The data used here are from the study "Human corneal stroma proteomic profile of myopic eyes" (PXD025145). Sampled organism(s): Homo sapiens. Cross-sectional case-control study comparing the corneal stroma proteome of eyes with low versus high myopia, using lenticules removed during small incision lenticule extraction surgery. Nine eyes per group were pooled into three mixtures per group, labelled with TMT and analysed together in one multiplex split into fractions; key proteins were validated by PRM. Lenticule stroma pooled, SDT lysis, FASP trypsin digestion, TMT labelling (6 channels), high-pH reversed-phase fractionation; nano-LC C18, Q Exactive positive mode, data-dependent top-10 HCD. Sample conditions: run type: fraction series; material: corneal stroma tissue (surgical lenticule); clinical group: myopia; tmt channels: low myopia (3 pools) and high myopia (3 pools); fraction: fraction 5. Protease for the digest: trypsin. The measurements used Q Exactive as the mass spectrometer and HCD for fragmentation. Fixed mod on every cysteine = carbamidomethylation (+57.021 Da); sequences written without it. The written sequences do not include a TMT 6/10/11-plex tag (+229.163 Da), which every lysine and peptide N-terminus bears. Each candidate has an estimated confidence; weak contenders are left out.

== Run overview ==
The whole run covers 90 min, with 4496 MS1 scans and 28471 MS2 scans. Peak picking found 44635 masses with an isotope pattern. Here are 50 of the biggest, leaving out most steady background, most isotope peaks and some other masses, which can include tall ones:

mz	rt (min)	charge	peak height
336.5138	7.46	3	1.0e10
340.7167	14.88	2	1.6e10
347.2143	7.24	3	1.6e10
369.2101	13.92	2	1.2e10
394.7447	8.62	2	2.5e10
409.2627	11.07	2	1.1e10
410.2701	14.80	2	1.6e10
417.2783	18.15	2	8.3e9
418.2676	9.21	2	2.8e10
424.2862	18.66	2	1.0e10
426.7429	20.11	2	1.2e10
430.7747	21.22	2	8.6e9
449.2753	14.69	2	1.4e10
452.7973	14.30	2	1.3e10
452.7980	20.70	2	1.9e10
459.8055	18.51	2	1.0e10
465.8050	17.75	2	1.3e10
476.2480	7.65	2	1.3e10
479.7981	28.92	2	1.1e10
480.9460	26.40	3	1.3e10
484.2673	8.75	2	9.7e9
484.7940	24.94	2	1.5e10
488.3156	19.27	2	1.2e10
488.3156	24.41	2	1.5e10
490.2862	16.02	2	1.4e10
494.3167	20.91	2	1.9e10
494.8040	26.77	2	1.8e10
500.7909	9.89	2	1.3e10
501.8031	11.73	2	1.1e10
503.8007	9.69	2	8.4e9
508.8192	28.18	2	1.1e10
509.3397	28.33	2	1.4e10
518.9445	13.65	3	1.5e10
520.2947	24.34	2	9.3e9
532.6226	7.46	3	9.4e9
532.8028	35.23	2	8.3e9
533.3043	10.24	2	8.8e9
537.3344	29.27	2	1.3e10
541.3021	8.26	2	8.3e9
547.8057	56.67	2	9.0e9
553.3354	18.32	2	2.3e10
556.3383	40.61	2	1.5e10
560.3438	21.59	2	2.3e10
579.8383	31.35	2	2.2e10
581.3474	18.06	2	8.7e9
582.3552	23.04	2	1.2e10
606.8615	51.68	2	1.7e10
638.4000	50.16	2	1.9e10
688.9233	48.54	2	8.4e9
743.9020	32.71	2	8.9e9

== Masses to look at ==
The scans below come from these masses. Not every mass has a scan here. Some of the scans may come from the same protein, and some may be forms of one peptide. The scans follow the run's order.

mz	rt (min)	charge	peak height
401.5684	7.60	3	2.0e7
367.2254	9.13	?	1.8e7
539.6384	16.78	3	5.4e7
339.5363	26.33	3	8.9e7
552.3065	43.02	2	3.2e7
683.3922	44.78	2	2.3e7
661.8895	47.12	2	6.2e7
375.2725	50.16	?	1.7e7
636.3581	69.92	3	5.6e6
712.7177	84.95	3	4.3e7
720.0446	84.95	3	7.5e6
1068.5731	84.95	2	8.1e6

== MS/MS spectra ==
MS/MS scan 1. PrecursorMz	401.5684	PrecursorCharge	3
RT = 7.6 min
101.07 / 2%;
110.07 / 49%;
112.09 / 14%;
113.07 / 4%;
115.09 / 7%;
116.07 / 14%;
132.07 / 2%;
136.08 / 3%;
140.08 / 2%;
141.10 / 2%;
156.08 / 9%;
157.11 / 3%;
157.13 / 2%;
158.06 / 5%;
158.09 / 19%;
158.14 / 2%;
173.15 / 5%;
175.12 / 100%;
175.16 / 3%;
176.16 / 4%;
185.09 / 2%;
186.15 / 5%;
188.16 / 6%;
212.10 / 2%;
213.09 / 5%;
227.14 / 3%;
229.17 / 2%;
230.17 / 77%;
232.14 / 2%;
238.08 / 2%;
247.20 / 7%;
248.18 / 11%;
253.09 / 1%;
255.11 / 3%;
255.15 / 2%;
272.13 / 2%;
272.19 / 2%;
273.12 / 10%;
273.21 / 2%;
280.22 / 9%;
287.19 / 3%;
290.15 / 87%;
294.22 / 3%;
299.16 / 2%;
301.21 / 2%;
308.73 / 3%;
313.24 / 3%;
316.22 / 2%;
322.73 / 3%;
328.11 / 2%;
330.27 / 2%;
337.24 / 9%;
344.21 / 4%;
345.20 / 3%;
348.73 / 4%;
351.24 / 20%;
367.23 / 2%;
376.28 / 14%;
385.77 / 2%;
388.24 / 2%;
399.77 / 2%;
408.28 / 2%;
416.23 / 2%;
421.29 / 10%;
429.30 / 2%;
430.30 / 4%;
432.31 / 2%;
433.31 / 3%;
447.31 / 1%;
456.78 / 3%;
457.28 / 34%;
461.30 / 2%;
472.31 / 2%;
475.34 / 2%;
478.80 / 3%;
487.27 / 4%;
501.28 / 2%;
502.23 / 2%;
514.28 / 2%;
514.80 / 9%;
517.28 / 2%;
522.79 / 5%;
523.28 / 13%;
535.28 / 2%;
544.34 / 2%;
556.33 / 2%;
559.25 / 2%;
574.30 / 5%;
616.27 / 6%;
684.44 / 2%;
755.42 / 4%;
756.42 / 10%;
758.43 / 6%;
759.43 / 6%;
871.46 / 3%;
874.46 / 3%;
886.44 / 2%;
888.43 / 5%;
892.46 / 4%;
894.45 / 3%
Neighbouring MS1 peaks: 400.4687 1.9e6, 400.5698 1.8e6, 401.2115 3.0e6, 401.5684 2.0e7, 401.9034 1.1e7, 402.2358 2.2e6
Assignment: KGGPDDR
Probability correct: 0.99
From: Eukaryotic translation initiation factor 4H (EIF4H, Q15056)
Marked peaks:
112.09,imm. R-NH3
157.11,y1-H2O
158.09,y1-NH3
175.12,y1
212.10,internal GGP
230.17,tag ion
272.13,y2-H2O
273.12,y2-NH3
290.15,y2
294.22,b1++
322.73,b2++
328.11,internal PDD
351.24,b3++
399.77,b4++
457.28,b5++
502.23,y4
514.80,b6++
559.25,y5
616.27,y6
684.44,b3-NH3

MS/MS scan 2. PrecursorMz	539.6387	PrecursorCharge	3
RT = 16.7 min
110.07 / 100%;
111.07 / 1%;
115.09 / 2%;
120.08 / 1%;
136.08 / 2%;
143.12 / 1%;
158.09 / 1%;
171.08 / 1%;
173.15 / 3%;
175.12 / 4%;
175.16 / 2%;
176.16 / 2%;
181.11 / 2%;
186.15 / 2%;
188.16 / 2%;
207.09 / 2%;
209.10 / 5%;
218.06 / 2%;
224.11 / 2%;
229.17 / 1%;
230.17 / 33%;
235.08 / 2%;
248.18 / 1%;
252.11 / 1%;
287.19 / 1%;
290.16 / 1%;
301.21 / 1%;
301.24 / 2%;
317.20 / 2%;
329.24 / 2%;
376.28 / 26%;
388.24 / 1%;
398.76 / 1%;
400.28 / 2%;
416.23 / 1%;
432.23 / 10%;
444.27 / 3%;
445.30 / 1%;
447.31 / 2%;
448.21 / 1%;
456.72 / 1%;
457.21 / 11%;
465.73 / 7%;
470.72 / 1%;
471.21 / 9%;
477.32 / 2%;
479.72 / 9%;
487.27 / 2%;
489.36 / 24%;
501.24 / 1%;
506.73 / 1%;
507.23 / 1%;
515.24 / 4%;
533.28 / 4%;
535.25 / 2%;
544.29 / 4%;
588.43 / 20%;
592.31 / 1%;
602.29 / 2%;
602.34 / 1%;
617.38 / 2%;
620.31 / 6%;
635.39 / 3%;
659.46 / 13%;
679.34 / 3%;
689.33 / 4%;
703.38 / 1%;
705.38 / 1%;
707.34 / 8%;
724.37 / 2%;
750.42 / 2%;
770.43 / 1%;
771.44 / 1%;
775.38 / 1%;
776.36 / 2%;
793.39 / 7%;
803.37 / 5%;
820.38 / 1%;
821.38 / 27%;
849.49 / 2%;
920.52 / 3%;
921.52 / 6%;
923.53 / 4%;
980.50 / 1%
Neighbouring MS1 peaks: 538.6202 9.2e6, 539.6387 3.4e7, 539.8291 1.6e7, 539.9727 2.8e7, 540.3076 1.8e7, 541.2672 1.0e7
Assignment: SDTSSNHAVLK
Probability correct: 0.99
From: Complement C1q tumor necrosis factor-related protein 3 (C1QTNF3, Q9BXJ4)
Marked peaks:
110.07,imm. H
181.11,internal HA-CO
209.10,internal HA
224.11,internal NH-CO
230.17,tag ion
252.11,internal NH
317.20,b1
376.28,y1
398.76,y5++
432.23,b2
470.72,b7-H2O++
471.21,b7-NH3++
479.72,b7++
489.36,y2
506.73,b8-NH3++
507.23,b8-NH3++ iso1
515.24,b8++
533.28,b3
588.43,y3
592.31,a4
602.29,b4-H2O
620.31,b4
659.46,y4
679.34,a5
689.33,b5-H2O
707.34,b5
793.39,a6
803.37,b6-H2O
821.38,b6

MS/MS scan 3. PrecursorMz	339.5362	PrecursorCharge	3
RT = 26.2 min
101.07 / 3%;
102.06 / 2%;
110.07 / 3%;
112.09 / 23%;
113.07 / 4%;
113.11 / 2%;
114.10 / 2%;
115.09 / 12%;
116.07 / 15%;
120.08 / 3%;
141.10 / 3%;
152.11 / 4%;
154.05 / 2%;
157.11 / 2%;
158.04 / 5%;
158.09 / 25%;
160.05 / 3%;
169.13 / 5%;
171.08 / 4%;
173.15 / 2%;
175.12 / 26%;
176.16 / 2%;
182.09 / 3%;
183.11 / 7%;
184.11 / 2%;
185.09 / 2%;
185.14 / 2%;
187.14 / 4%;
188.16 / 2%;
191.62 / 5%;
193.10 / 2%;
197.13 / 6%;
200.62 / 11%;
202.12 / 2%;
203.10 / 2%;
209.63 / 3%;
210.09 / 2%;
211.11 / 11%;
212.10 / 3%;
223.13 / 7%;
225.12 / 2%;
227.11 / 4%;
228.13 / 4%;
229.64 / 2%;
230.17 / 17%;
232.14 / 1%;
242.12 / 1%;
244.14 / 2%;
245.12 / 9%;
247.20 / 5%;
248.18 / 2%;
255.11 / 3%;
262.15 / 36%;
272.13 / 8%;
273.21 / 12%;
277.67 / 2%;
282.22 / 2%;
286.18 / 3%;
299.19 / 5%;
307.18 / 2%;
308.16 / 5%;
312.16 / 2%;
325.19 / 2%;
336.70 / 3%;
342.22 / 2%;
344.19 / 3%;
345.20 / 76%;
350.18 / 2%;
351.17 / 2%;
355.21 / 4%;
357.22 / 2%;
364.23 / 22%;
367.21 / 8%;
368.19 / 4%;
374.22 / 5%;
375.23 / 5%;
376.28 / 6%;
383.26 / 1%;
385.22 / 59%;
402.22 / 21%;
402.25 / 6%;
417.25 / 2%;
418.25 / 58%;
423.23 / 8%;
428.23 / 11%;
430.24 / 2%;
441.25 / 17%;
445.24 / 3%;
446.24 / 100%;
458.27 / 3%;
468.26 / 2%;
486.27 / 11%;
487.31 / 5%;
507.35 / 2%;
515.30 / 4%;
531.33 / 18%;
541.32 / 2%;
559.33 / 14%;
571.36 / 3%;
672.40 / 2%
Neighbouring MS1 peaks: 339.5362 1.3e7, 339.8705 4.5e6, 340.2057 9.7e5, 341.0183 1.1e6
Assignment: DIPISSR
Probability correct: 0.60
Marked peaks:
112.09,imm. R-NH3
157.11,y1-H2O
158.09,y1-NH3
175.12,y1
230.17,tag ion
244.14,y2-H2O
245.12,y2-NH3
262.15,y2
336.70,y6++
345.20,b1
445.24,y4-NH3
672.40,y6

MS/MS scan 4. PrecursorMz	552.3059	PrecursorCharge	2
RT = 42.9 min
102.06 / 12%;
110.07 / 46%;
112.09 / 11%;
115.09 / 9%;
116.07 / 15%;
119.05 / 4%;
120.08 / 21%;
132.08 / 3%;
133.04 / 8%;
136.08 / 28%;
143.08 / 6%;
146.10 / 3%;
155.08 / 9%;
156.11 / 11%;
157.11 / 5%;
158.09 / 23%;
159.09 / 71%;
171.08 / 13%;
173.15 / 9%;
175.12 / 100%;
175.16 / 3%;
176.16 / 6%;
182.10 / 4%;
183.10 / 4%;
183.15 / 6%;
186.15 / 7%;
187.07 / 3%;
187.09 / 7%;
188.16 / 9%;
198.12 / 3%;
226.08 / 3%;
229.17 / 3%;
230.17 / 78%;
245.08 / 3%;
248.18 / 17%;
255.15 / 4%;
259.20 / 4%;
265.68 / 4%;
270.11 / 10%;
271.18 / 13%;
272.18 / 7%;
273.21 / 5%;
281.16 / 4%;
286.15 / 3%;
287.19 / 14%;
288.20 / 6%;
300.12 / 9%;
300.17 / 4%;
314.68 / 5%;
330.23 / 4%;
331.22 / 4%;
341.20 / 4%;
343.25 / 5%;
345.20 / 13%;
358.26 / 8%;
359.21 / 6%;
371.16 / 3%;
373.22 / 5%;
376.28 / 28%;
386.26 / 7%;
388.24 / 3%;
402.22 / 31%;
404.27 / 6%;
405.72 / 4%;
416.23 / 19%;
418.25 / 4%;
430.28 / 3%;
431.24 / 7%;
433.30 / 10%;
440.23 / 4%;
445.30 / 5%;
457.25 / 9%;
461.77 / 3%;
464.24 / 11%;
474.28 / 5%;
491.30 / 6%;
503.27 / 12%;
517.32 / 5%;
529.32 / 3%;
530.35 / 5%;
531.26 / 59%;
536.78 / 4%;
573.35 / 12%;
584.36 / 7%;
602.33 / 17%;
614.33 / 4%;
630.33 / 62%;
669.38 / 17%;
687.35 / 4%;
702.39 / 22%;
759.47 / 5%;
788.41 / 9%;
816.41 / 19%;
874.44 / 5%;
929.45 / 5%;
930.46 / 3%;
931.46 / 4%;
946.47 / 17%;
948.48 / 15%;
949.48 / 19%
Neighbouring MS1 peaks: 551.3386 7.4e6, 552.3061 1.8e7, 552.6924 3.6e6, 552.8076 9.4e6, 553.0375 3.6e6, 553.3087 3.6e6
Assignment: GDEVWLR
Probability correct: 0.99
From: Complement C1q tumor necrosis factor-related protein 3 (C1QTNF3, Q9BXJ4)
Marked peaks:
102.06,imm. E
112.09,imm. R-NH3
157.11,y1-H2O
158.09,y1-NH3
159.09,imm. W
175.12,y1
230.17,tag ion
259.20,a1
271.18,y2-NH3
287.19,b1
288.20,y2
402.22,b2
457.25,y3-NH3
474.28,y3
503.27,a3
531.26,b3
573.35,y4
602.33,a4
630.33,b4
702.39,y5
788.41,a5
816.41,b5

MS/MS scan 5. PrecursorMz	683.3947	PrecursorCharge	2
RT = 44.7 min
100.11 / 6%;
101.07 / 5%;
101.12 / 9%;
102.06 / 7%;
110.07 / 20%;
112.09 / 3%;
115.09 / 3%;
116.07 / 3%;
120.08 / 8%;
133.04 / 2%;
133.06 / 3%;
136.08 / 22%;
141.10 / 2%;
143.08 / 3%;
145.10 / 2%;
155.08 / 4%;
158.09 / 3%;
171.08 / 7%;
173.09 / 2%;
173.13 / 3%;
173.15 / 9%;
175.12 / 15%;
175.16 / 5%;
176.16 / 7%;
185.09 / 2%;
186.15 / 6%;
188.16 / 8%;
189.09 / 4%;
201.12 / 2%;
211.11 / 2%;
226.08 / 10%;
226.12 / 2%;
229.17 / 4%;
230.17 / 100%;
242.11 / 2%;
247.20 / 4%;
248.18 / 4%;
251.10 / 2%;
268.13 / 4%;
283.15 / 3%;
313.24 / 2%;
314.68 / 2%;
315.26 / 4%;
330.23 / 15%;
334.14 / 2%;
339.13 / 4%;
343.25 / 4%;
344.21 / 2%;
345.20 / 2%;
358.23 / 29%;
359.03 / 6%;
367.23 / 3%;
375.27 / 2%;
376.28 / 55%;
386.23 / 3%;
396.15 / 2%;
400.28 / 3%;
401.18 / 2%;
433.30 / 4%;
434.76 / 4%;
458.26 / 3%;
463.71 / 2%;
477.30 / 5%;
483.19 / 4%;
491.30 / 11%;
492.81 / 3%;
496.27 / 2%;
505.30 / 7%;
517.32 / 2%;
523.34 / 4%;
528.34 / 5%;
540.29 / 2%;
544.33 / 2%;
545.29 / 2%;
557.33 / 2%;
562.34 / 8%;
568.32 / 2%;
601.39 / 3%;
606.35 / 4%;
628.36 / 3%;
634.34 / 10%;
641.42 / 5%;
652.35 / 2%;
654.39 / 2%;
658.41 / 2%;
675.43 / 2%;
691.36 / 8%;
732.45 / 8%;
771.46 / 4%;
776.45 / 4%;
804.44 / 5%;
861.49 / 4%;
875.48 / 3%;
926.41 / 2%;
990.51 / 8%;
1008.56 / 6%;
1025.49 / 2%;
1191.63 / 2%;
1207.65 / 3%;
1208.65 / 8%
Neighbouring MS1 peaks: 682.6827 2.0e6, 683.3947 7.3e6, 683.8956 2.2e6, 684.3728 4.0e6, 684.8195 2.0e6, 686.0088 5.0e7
Assignment: QFEGLADK
Probability correct: 0.99
From: Erlin-2 (ERLIN2, O94905)
Marked peaks:
101.07,imm. Q
102.06,imm. E
120.08,imm. F
230.17,tag ion
330.23,a1
334.14,internal FEG
358.23,b1
376.28,y1
477.30,a2
491.30,y2
496.27,y7-NH3++
505.30,b2
544.33,y3-H2O
562.34,y3
606.35,a3
634.34,b3
675.43,y4
691.36,b4
732.45,y5
776.45,a5
804.44,b5
861.49,y6
875.48,b6
990.51,b7
1008.56,y7

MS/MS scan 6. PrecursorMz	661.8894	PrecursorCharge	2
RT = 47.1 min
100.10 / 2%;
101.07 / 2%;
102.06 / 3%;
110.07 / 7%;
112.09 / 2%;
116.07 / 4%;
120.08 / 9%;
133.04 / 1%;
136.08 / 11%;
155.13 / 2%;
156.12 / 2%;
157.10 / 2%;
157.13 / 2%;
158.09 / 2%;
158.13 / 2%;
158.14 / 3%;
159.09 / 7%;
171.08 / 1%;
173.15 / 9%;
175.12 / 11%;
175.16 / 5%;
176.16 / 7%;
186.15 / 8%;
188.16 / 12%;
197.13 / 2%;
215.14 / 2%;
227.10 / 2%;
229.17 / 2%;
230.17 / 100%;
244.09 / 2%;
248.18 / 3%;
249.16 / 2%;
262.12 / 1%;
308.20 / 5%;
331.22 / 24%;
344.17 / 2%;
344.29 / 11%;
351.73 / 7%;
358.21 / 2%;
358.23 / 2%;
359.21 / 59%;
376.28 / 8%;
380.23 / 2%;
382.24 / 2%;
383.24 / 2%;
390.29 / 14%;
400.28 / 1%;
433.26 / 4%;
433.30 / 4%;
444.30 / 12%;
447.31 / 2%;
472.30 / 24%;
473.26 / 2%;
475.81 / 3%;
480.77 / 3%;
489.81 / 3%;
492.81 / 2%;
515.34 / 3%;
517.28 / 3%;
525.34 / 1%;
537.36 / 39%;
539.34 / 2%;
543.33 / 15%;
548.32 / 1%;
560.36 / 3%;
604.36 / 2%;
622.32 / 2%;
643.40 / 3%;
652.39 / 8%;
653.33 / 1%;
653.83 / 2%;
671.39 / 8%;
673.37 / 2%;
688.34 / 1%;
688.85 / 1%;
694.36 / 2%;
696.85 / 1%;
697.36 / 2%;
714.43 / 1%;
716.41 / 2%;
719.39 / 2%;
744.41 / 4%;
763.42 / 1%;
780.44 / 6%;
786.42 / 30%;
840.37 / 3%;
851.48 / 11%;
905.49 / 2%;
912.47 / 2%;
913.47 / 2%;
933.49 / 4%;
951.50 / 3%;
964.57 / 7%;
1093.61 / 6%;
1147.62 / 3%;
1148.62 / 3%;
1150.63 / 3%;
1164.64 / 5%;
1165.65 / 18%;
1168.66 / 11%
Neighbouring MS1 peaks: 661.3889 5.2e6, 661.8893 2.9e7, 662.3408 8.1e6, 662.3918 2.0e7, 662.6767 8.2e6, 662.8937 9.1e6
Assignment: EIAQEFK
Probability correct: 0.95
From: Histone H3-7 (H3-7, Q5TEC6)
Marked peaks:
101.07,imm. Q
102.06,imm. E
120.08,imm. F
230.17,tag ion
331.22,a1
359.21,b1
376.28,y1
444.30,a2
472.30,b2
515.34,a3
543.33,b3
643.40,a4
652.39,y3
671.39,b4
763.42,y4-NH3
780.44,y4
851.48,y5
964.57,y6

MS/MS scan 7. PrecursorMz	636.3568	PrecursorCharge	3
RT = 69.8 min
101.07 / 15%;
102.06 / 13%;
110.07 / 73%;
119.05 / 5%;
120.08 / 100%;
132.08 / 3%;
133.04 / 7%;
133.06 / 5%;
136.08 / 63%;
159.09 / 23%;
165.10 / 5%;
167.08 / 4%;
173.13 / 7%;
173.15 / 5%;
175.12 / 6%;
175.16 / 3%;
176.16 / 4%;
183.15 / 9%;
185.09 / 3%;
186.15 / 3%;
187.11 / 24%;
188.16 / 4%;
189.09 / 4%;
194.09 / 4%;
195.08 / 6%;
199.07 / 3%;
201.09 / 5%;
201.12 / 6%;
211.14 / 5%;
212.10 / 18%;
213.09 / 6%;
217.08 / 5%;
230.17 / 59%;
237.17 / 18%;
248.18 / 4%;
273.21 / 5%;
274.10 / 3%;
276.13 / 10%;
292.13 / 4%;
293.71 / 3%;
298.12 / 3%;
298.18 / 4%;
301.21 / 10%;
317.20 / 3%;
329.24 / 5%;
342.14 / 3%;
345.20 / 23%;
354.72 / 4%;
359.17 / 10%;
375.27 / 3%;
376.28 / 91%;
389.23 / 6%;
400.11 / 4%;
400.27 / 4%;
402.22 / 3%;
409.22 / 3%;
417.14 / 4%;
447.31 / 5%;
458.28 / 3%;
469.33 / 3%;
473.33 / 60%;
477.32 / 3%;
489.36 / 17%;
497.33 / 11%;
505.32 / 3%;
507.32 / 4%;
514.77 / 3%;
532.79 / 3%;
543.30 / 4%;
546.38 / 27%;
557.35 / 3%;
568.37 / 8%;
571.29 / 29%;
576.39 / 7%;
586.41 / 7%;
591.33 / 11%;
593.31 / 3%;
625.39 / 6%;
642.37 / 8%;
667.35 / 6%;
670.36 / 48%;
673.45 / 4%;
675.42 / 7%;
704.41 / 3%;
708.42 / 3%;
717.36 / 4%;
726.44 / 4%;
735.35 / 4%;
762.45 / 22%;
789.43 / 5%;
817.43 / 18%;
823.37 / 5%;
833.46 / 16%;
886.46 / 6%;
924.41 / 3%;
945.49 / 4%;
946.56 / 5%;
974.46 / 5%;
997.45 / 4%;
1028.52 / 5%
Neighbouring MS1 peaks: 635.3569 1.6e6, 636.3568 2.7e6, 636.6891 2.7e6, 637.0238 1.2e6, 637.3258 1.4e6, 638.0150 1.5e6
Assignment: DPEVFQTVSEGLK
Probability correct: 0.99
From: EH domain-containing protein 3 (EHD3, Q9NZN3)
Marked peaks:
101.07,imm. Q
102.06,imm. E
120.08,imm. F
230.17,tag ion
274.10,internal SEG
317.20,a1
345.20,b1
376.28,y1
489.36,y2
543.30,a3
546.38,y3
571.29,b3
642.37,a4
670.36,b4
675.42,y4
762.45,y5
789.43,a5
817.43,b5
945.49,b6
1028.52,b7-H2O

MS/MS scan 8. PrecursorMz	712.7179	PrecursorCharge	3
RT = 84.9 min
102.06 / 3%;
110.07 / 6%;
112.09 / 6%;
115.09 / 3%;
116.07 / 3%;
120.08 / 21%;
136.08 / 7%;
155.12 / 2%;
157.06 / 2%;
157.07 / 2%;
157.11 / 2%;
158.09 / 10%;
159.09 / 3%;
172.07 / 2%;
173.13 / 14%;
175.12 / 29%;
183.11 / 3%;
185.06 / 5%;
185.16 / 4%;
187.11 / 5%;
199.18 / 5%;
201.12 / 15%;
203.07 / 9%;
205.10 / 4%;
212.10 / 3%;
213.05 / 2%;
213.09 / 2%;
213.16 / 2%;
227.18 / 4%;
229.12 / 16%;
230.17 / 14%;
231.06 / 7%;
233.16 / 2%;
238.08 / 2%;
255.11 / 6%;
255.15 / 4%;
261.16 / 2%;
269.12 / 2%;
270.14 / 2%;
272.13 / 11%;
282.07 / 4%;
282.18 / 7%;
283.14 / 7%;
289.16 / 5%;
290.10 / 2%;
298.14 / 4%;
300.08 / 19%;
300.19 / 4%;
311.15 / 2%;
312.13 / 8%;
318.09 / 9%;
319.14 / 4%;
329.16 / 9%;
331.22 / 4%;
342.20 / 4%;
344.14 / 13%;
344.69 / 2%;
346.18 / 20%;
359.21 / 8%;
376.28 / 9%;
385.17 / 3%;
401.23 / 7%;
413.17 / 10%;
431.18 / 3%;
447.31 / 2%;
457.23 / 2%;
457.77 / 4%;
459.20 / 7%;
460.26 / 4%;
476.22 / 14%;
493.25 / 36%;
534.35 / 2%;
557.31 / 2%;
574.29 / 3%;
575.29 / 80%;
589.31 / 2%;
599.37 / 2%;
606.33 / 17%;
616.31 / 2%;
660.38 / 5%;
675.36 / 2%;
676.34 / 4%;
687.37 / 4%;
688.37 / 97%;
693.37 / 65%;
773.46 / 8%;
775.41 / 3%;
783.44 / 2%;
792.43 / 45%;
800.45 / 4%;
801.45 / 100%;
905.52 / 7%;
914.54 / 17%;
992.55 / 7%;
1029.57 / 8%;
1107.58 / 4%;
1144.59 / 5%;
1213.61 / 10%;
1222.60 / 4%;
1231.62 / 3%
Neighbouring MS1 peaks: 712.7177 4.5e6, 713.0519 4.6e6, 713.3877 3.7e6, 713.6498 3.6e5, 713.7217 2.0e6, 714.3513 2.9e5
Assignment: ETDLLLDDSLVSIFGNR
Probability correct: 0.99
From: Peroxiredoxin-5, mitochondrial (PRDX5, P30044)
Marked peaks:
102.06,imm. E
112.09,imm. R-NH3
120.08,imm. F
157.11,y1-H2O
158.09,y1-NH3
172.07,internal GN
173.13,internal SL-CO
175.12,y1
183.11,internal SL-H2O
185.06,internal DS-H2O
185.16,internal LV-CO
187.11,internal VS
199.18,internal LL-CO
201.12,internal SL
203.07,internal DS
205.10,internal FG
213.16,internal LV
227.18,internal LL
229.12,internal DL
230.17,tag ion
231.06,internal DD
233.16,internal IF-CO
261.16,internal IF
272.13,y2-NH3
282.18,internal SLV-H2O
289.16,y2
300.08,internal DDS-H2O
300.19,internal SLV
318.09,internal DDS
319.14,internal FGN
329.16,y3-NH3
331.22,a1
342.20,internal DLL
344.14,internal LDD
346.18,y3
359.21,b1
431.18,internal LDDS
457.23,internal LLDD
460.26,b2
476.22,y4-NH3
493.25,y4
575.29,b3
589.31,y5-NH3
606.33,y5
660.38,a4
675.36,y6-H2O
676.34,y6-NH3
688.37,b4
693.37,y6
773.46,a5
775.41,y7-NH3
783.44,b5-H2O
792.43,y7
801.45,b5
905.52,y8
914.54,b6
992.55,y9
1029.57,b7
1107.58,y10
1144.59,b8
1213.61,b9-H2O
1222.60,y11
1231.62,b9

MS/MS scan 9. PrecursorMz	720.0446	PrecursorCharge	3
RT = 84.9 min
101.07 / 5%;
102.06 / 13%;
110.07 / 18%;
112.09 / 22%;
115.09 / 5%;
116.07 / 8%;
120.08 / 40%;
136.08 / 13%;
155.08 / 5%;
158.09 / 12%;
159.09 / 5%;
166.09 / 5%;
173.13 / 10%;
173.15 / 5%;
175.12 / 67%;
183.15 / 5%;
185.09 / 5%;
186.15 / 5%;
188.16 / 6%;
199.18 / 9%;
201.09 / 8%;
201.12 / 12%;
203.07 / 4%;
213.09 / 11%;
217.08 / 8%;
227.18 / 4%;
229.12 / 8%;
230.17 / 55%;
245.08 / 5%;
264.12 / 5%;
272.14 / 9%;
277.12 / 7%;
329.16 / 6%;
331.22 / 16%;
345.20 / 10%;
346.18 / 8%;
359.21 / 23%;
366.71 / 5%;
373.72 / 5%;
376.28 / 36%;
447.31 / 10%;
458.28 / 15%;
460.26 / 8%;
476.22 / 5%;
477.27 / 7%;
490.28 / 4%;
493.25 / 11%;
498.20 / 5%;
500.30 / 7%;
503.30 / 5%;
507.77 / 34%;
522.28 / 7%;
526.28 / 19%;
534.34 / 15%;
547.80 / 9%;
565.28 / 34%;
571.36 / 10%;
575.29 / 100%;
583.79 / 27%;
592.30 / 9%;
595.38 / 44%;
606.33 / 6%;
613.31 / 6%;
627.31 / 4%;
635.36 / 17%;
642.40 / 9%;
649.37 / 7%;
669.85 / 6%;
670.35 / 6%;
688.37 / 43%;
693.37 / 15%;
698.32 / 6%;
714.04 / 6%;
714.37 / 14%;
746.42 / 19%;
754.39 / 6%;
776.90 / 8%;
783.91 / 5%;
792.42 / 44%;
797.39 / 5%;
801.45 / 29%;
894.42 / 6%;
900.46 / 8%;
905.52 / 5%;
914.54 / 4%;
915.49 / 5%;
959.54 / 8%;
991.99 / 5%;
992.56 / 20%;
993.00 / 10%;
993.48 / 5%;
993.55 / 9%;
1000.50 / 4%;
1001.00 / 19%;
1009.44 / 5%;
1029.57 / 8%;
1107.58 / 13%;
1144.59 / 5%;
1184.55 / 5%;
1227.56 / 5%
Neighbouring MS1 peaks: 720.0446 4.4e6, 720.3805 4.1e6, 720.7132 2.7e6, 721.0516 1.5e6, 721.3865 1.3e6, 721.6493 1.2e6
Assignment: unknown

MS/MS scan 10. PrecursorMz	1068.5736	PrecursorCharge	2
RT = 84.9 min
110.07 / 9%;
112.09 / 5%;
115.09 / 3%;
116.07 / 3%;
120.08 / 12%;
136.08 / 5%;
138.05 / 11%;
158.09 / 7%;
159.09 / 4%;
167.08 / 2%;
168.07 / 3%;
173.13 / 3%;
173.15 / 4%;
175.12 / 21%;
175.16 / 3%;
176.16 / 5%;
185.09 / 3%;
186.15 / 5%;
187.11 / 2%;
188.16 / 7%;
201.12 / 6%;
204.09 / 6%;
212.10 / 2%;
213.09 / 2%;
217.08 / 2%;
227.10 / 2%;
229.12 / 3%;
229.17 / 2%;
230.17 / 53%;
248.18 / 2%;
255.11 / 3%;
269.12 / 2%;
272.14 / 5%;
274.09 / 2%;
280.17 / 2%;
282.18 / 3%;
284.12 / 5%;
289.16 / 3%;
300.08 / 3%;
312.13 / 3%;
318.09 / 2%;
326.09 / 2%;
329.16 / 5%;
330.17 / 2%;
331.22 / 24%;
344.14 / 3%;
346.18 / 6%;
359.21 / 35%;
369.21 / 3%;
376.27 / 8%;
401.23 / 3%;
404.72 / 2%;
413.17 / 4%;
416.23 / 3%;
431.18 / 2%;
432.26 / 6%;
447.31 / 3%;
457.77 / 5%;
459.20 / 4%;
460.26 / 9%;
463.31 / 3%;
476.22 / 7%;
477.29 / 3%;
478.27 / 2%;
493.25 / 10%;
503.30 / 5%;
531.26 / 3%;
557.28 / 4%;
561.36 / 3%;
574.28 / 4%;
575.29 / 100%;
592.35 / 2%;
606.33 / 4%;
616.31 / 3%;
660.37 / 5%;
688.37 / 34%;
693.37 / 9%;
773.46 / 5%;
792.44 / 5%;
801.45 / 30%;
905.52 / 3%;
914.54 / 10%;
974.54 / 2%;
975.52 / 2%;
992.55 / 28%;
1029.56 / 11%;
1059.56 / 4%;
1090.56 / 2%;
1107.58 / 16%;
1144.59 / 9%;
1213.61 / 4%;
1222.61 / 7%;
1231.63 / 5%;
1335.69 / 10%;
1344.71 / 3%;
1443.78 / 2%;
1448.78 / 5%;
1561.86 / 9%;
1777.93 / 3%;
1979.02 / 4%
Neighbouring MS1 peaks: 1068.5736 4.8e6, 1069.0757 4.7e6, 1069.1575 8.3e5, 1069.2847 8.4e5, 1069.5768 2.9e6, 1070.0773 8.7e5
Same neutral mass as scan 8, at another charge and at about the same time. The peaks in common include scan 8's y4, y5, y6, y7, y8, y9, y10 and y11.
Assignment: ETDLLLDDSLVSIFGNR
Probability correct: 0.99
From: Peroxiredoxin-5, mitochondrial (PRDX5, P30044)
Marked peaks:
112.09,imm. R-NH3
120.08,imm. F
158.09,y1-NH3
173.13,internal SL-CO
175.12,y1
187.11,internal VS
201.12,internal SL
217.08,internal TD
229.12,internal DL
230.17,tag ion
272.14,y2-NH3
289.16,y2
300.08,internal DDS-H2O
318.09,internal DDS
329.16,y3-NH3
330.17,internal TDL
331.22,a1
344.14,internal LDD
346.18,y3
359.21,b1
431.18,internal LDDS
432.26,a2
460.26,b2
476.22,y4-NH3
493.25,y4
557.28,b3-H2O
575.29,b3
606.33,y5
660.37,a4
688.37,b4
693.37,y6
773.46,a5
792.44,y7
801.45,b5
905.52,y8
914.54,b6
974.54,y9-H2O
975.52,y9-NH3
992.55,y9
1029.56,b7
1059.56,parent-H2O++
1090.56,y10-NH3
1107.58,y10
1144.59,b8
1213.61,b9-H2O
1222.61,y11
1231.63,b9
1335.69,y12
1344.71,b10
1443.78,b11
1448.78,y13
1561.86,y14
1777.93,y16

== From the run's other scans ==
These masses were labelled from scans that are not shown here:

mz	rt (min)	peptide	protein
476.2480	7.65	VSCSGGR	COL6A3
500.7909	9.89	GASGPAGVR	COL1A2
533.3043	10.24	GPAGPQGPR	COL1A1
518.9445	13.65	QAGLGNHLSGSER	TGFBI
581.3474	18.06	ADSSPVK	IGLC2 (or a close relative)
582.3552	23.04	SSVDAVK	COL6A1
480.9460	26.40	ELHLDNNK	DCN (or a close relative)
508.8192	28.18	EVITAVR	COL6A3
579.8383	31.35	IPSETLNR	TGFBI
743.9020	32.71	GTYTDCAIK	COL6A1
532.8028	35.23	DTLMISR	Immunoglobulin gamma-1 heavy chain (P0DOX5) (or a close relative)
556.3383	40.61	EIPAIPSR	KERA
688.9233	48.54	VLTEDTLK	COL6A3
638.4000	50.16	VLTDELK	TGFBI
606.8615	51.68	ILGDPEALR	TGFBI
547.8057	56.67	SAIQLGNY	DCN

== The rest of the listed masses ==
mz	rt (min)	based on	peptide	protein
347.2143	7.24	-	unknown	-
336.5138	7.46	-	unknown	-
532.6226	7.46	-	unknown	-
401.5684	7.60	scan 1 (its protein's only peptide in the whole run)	KGGPDDR	EIF4H (rests on one peptide)
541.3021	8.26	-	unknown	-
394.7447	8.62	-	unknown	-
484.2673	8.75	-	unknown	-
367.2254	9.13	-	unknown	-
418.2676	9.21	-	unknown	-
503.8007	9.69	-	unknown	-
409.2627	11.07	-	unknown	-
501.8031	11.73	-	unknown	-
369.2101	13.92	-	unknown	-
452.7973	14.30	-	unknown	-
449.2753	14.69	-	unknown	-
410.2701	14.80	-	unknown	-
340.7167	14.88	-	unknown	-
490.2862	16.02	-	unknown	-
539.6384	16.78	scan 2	SDTSSNHAVLK	C1QTNF3
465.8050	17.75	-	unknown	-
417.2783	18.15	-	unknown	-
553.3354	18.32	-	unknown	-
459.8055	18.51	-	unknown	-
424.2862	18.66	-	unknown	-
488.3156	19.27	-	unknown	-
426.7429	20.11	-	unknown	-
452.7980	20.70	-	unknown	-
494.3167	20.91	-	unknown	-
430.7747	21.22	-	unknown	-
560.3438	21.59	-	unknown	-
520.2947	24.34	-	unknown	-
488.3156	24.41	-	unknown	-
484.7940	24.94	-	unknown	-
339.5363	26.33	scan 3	DIPISSR (uncertain)	-
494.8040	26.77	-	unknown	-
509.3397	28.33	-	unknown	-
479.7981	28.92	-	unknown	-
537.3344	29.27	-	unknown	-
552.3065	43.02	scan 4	GDEVWLR	C1QTNF3
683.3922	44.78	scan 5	QFEGLADK	ERLIN2
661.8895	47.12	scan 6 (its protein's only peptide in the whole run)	EIAQEFK	H3-7 (rests on one peptide)
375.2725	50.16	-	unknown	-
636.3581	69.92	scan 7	DPEVFQTVSEGLK	EHD3
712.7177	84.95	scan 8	ETDLLLDDSLVSIFGNR	PRDX5
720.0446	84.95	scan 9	unknown	-
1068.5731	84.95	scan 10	ETDLLLDDSLVSIFGNR	PRDX5

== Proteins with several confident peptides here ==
- Scans 2 and 4: 2 peptides of Complement C1q tumor necrosis factor-related protein 3 (C1QTNF3, Q9BXJ4). These scans cover residues 201-211 and 215-221 of its 246 residues.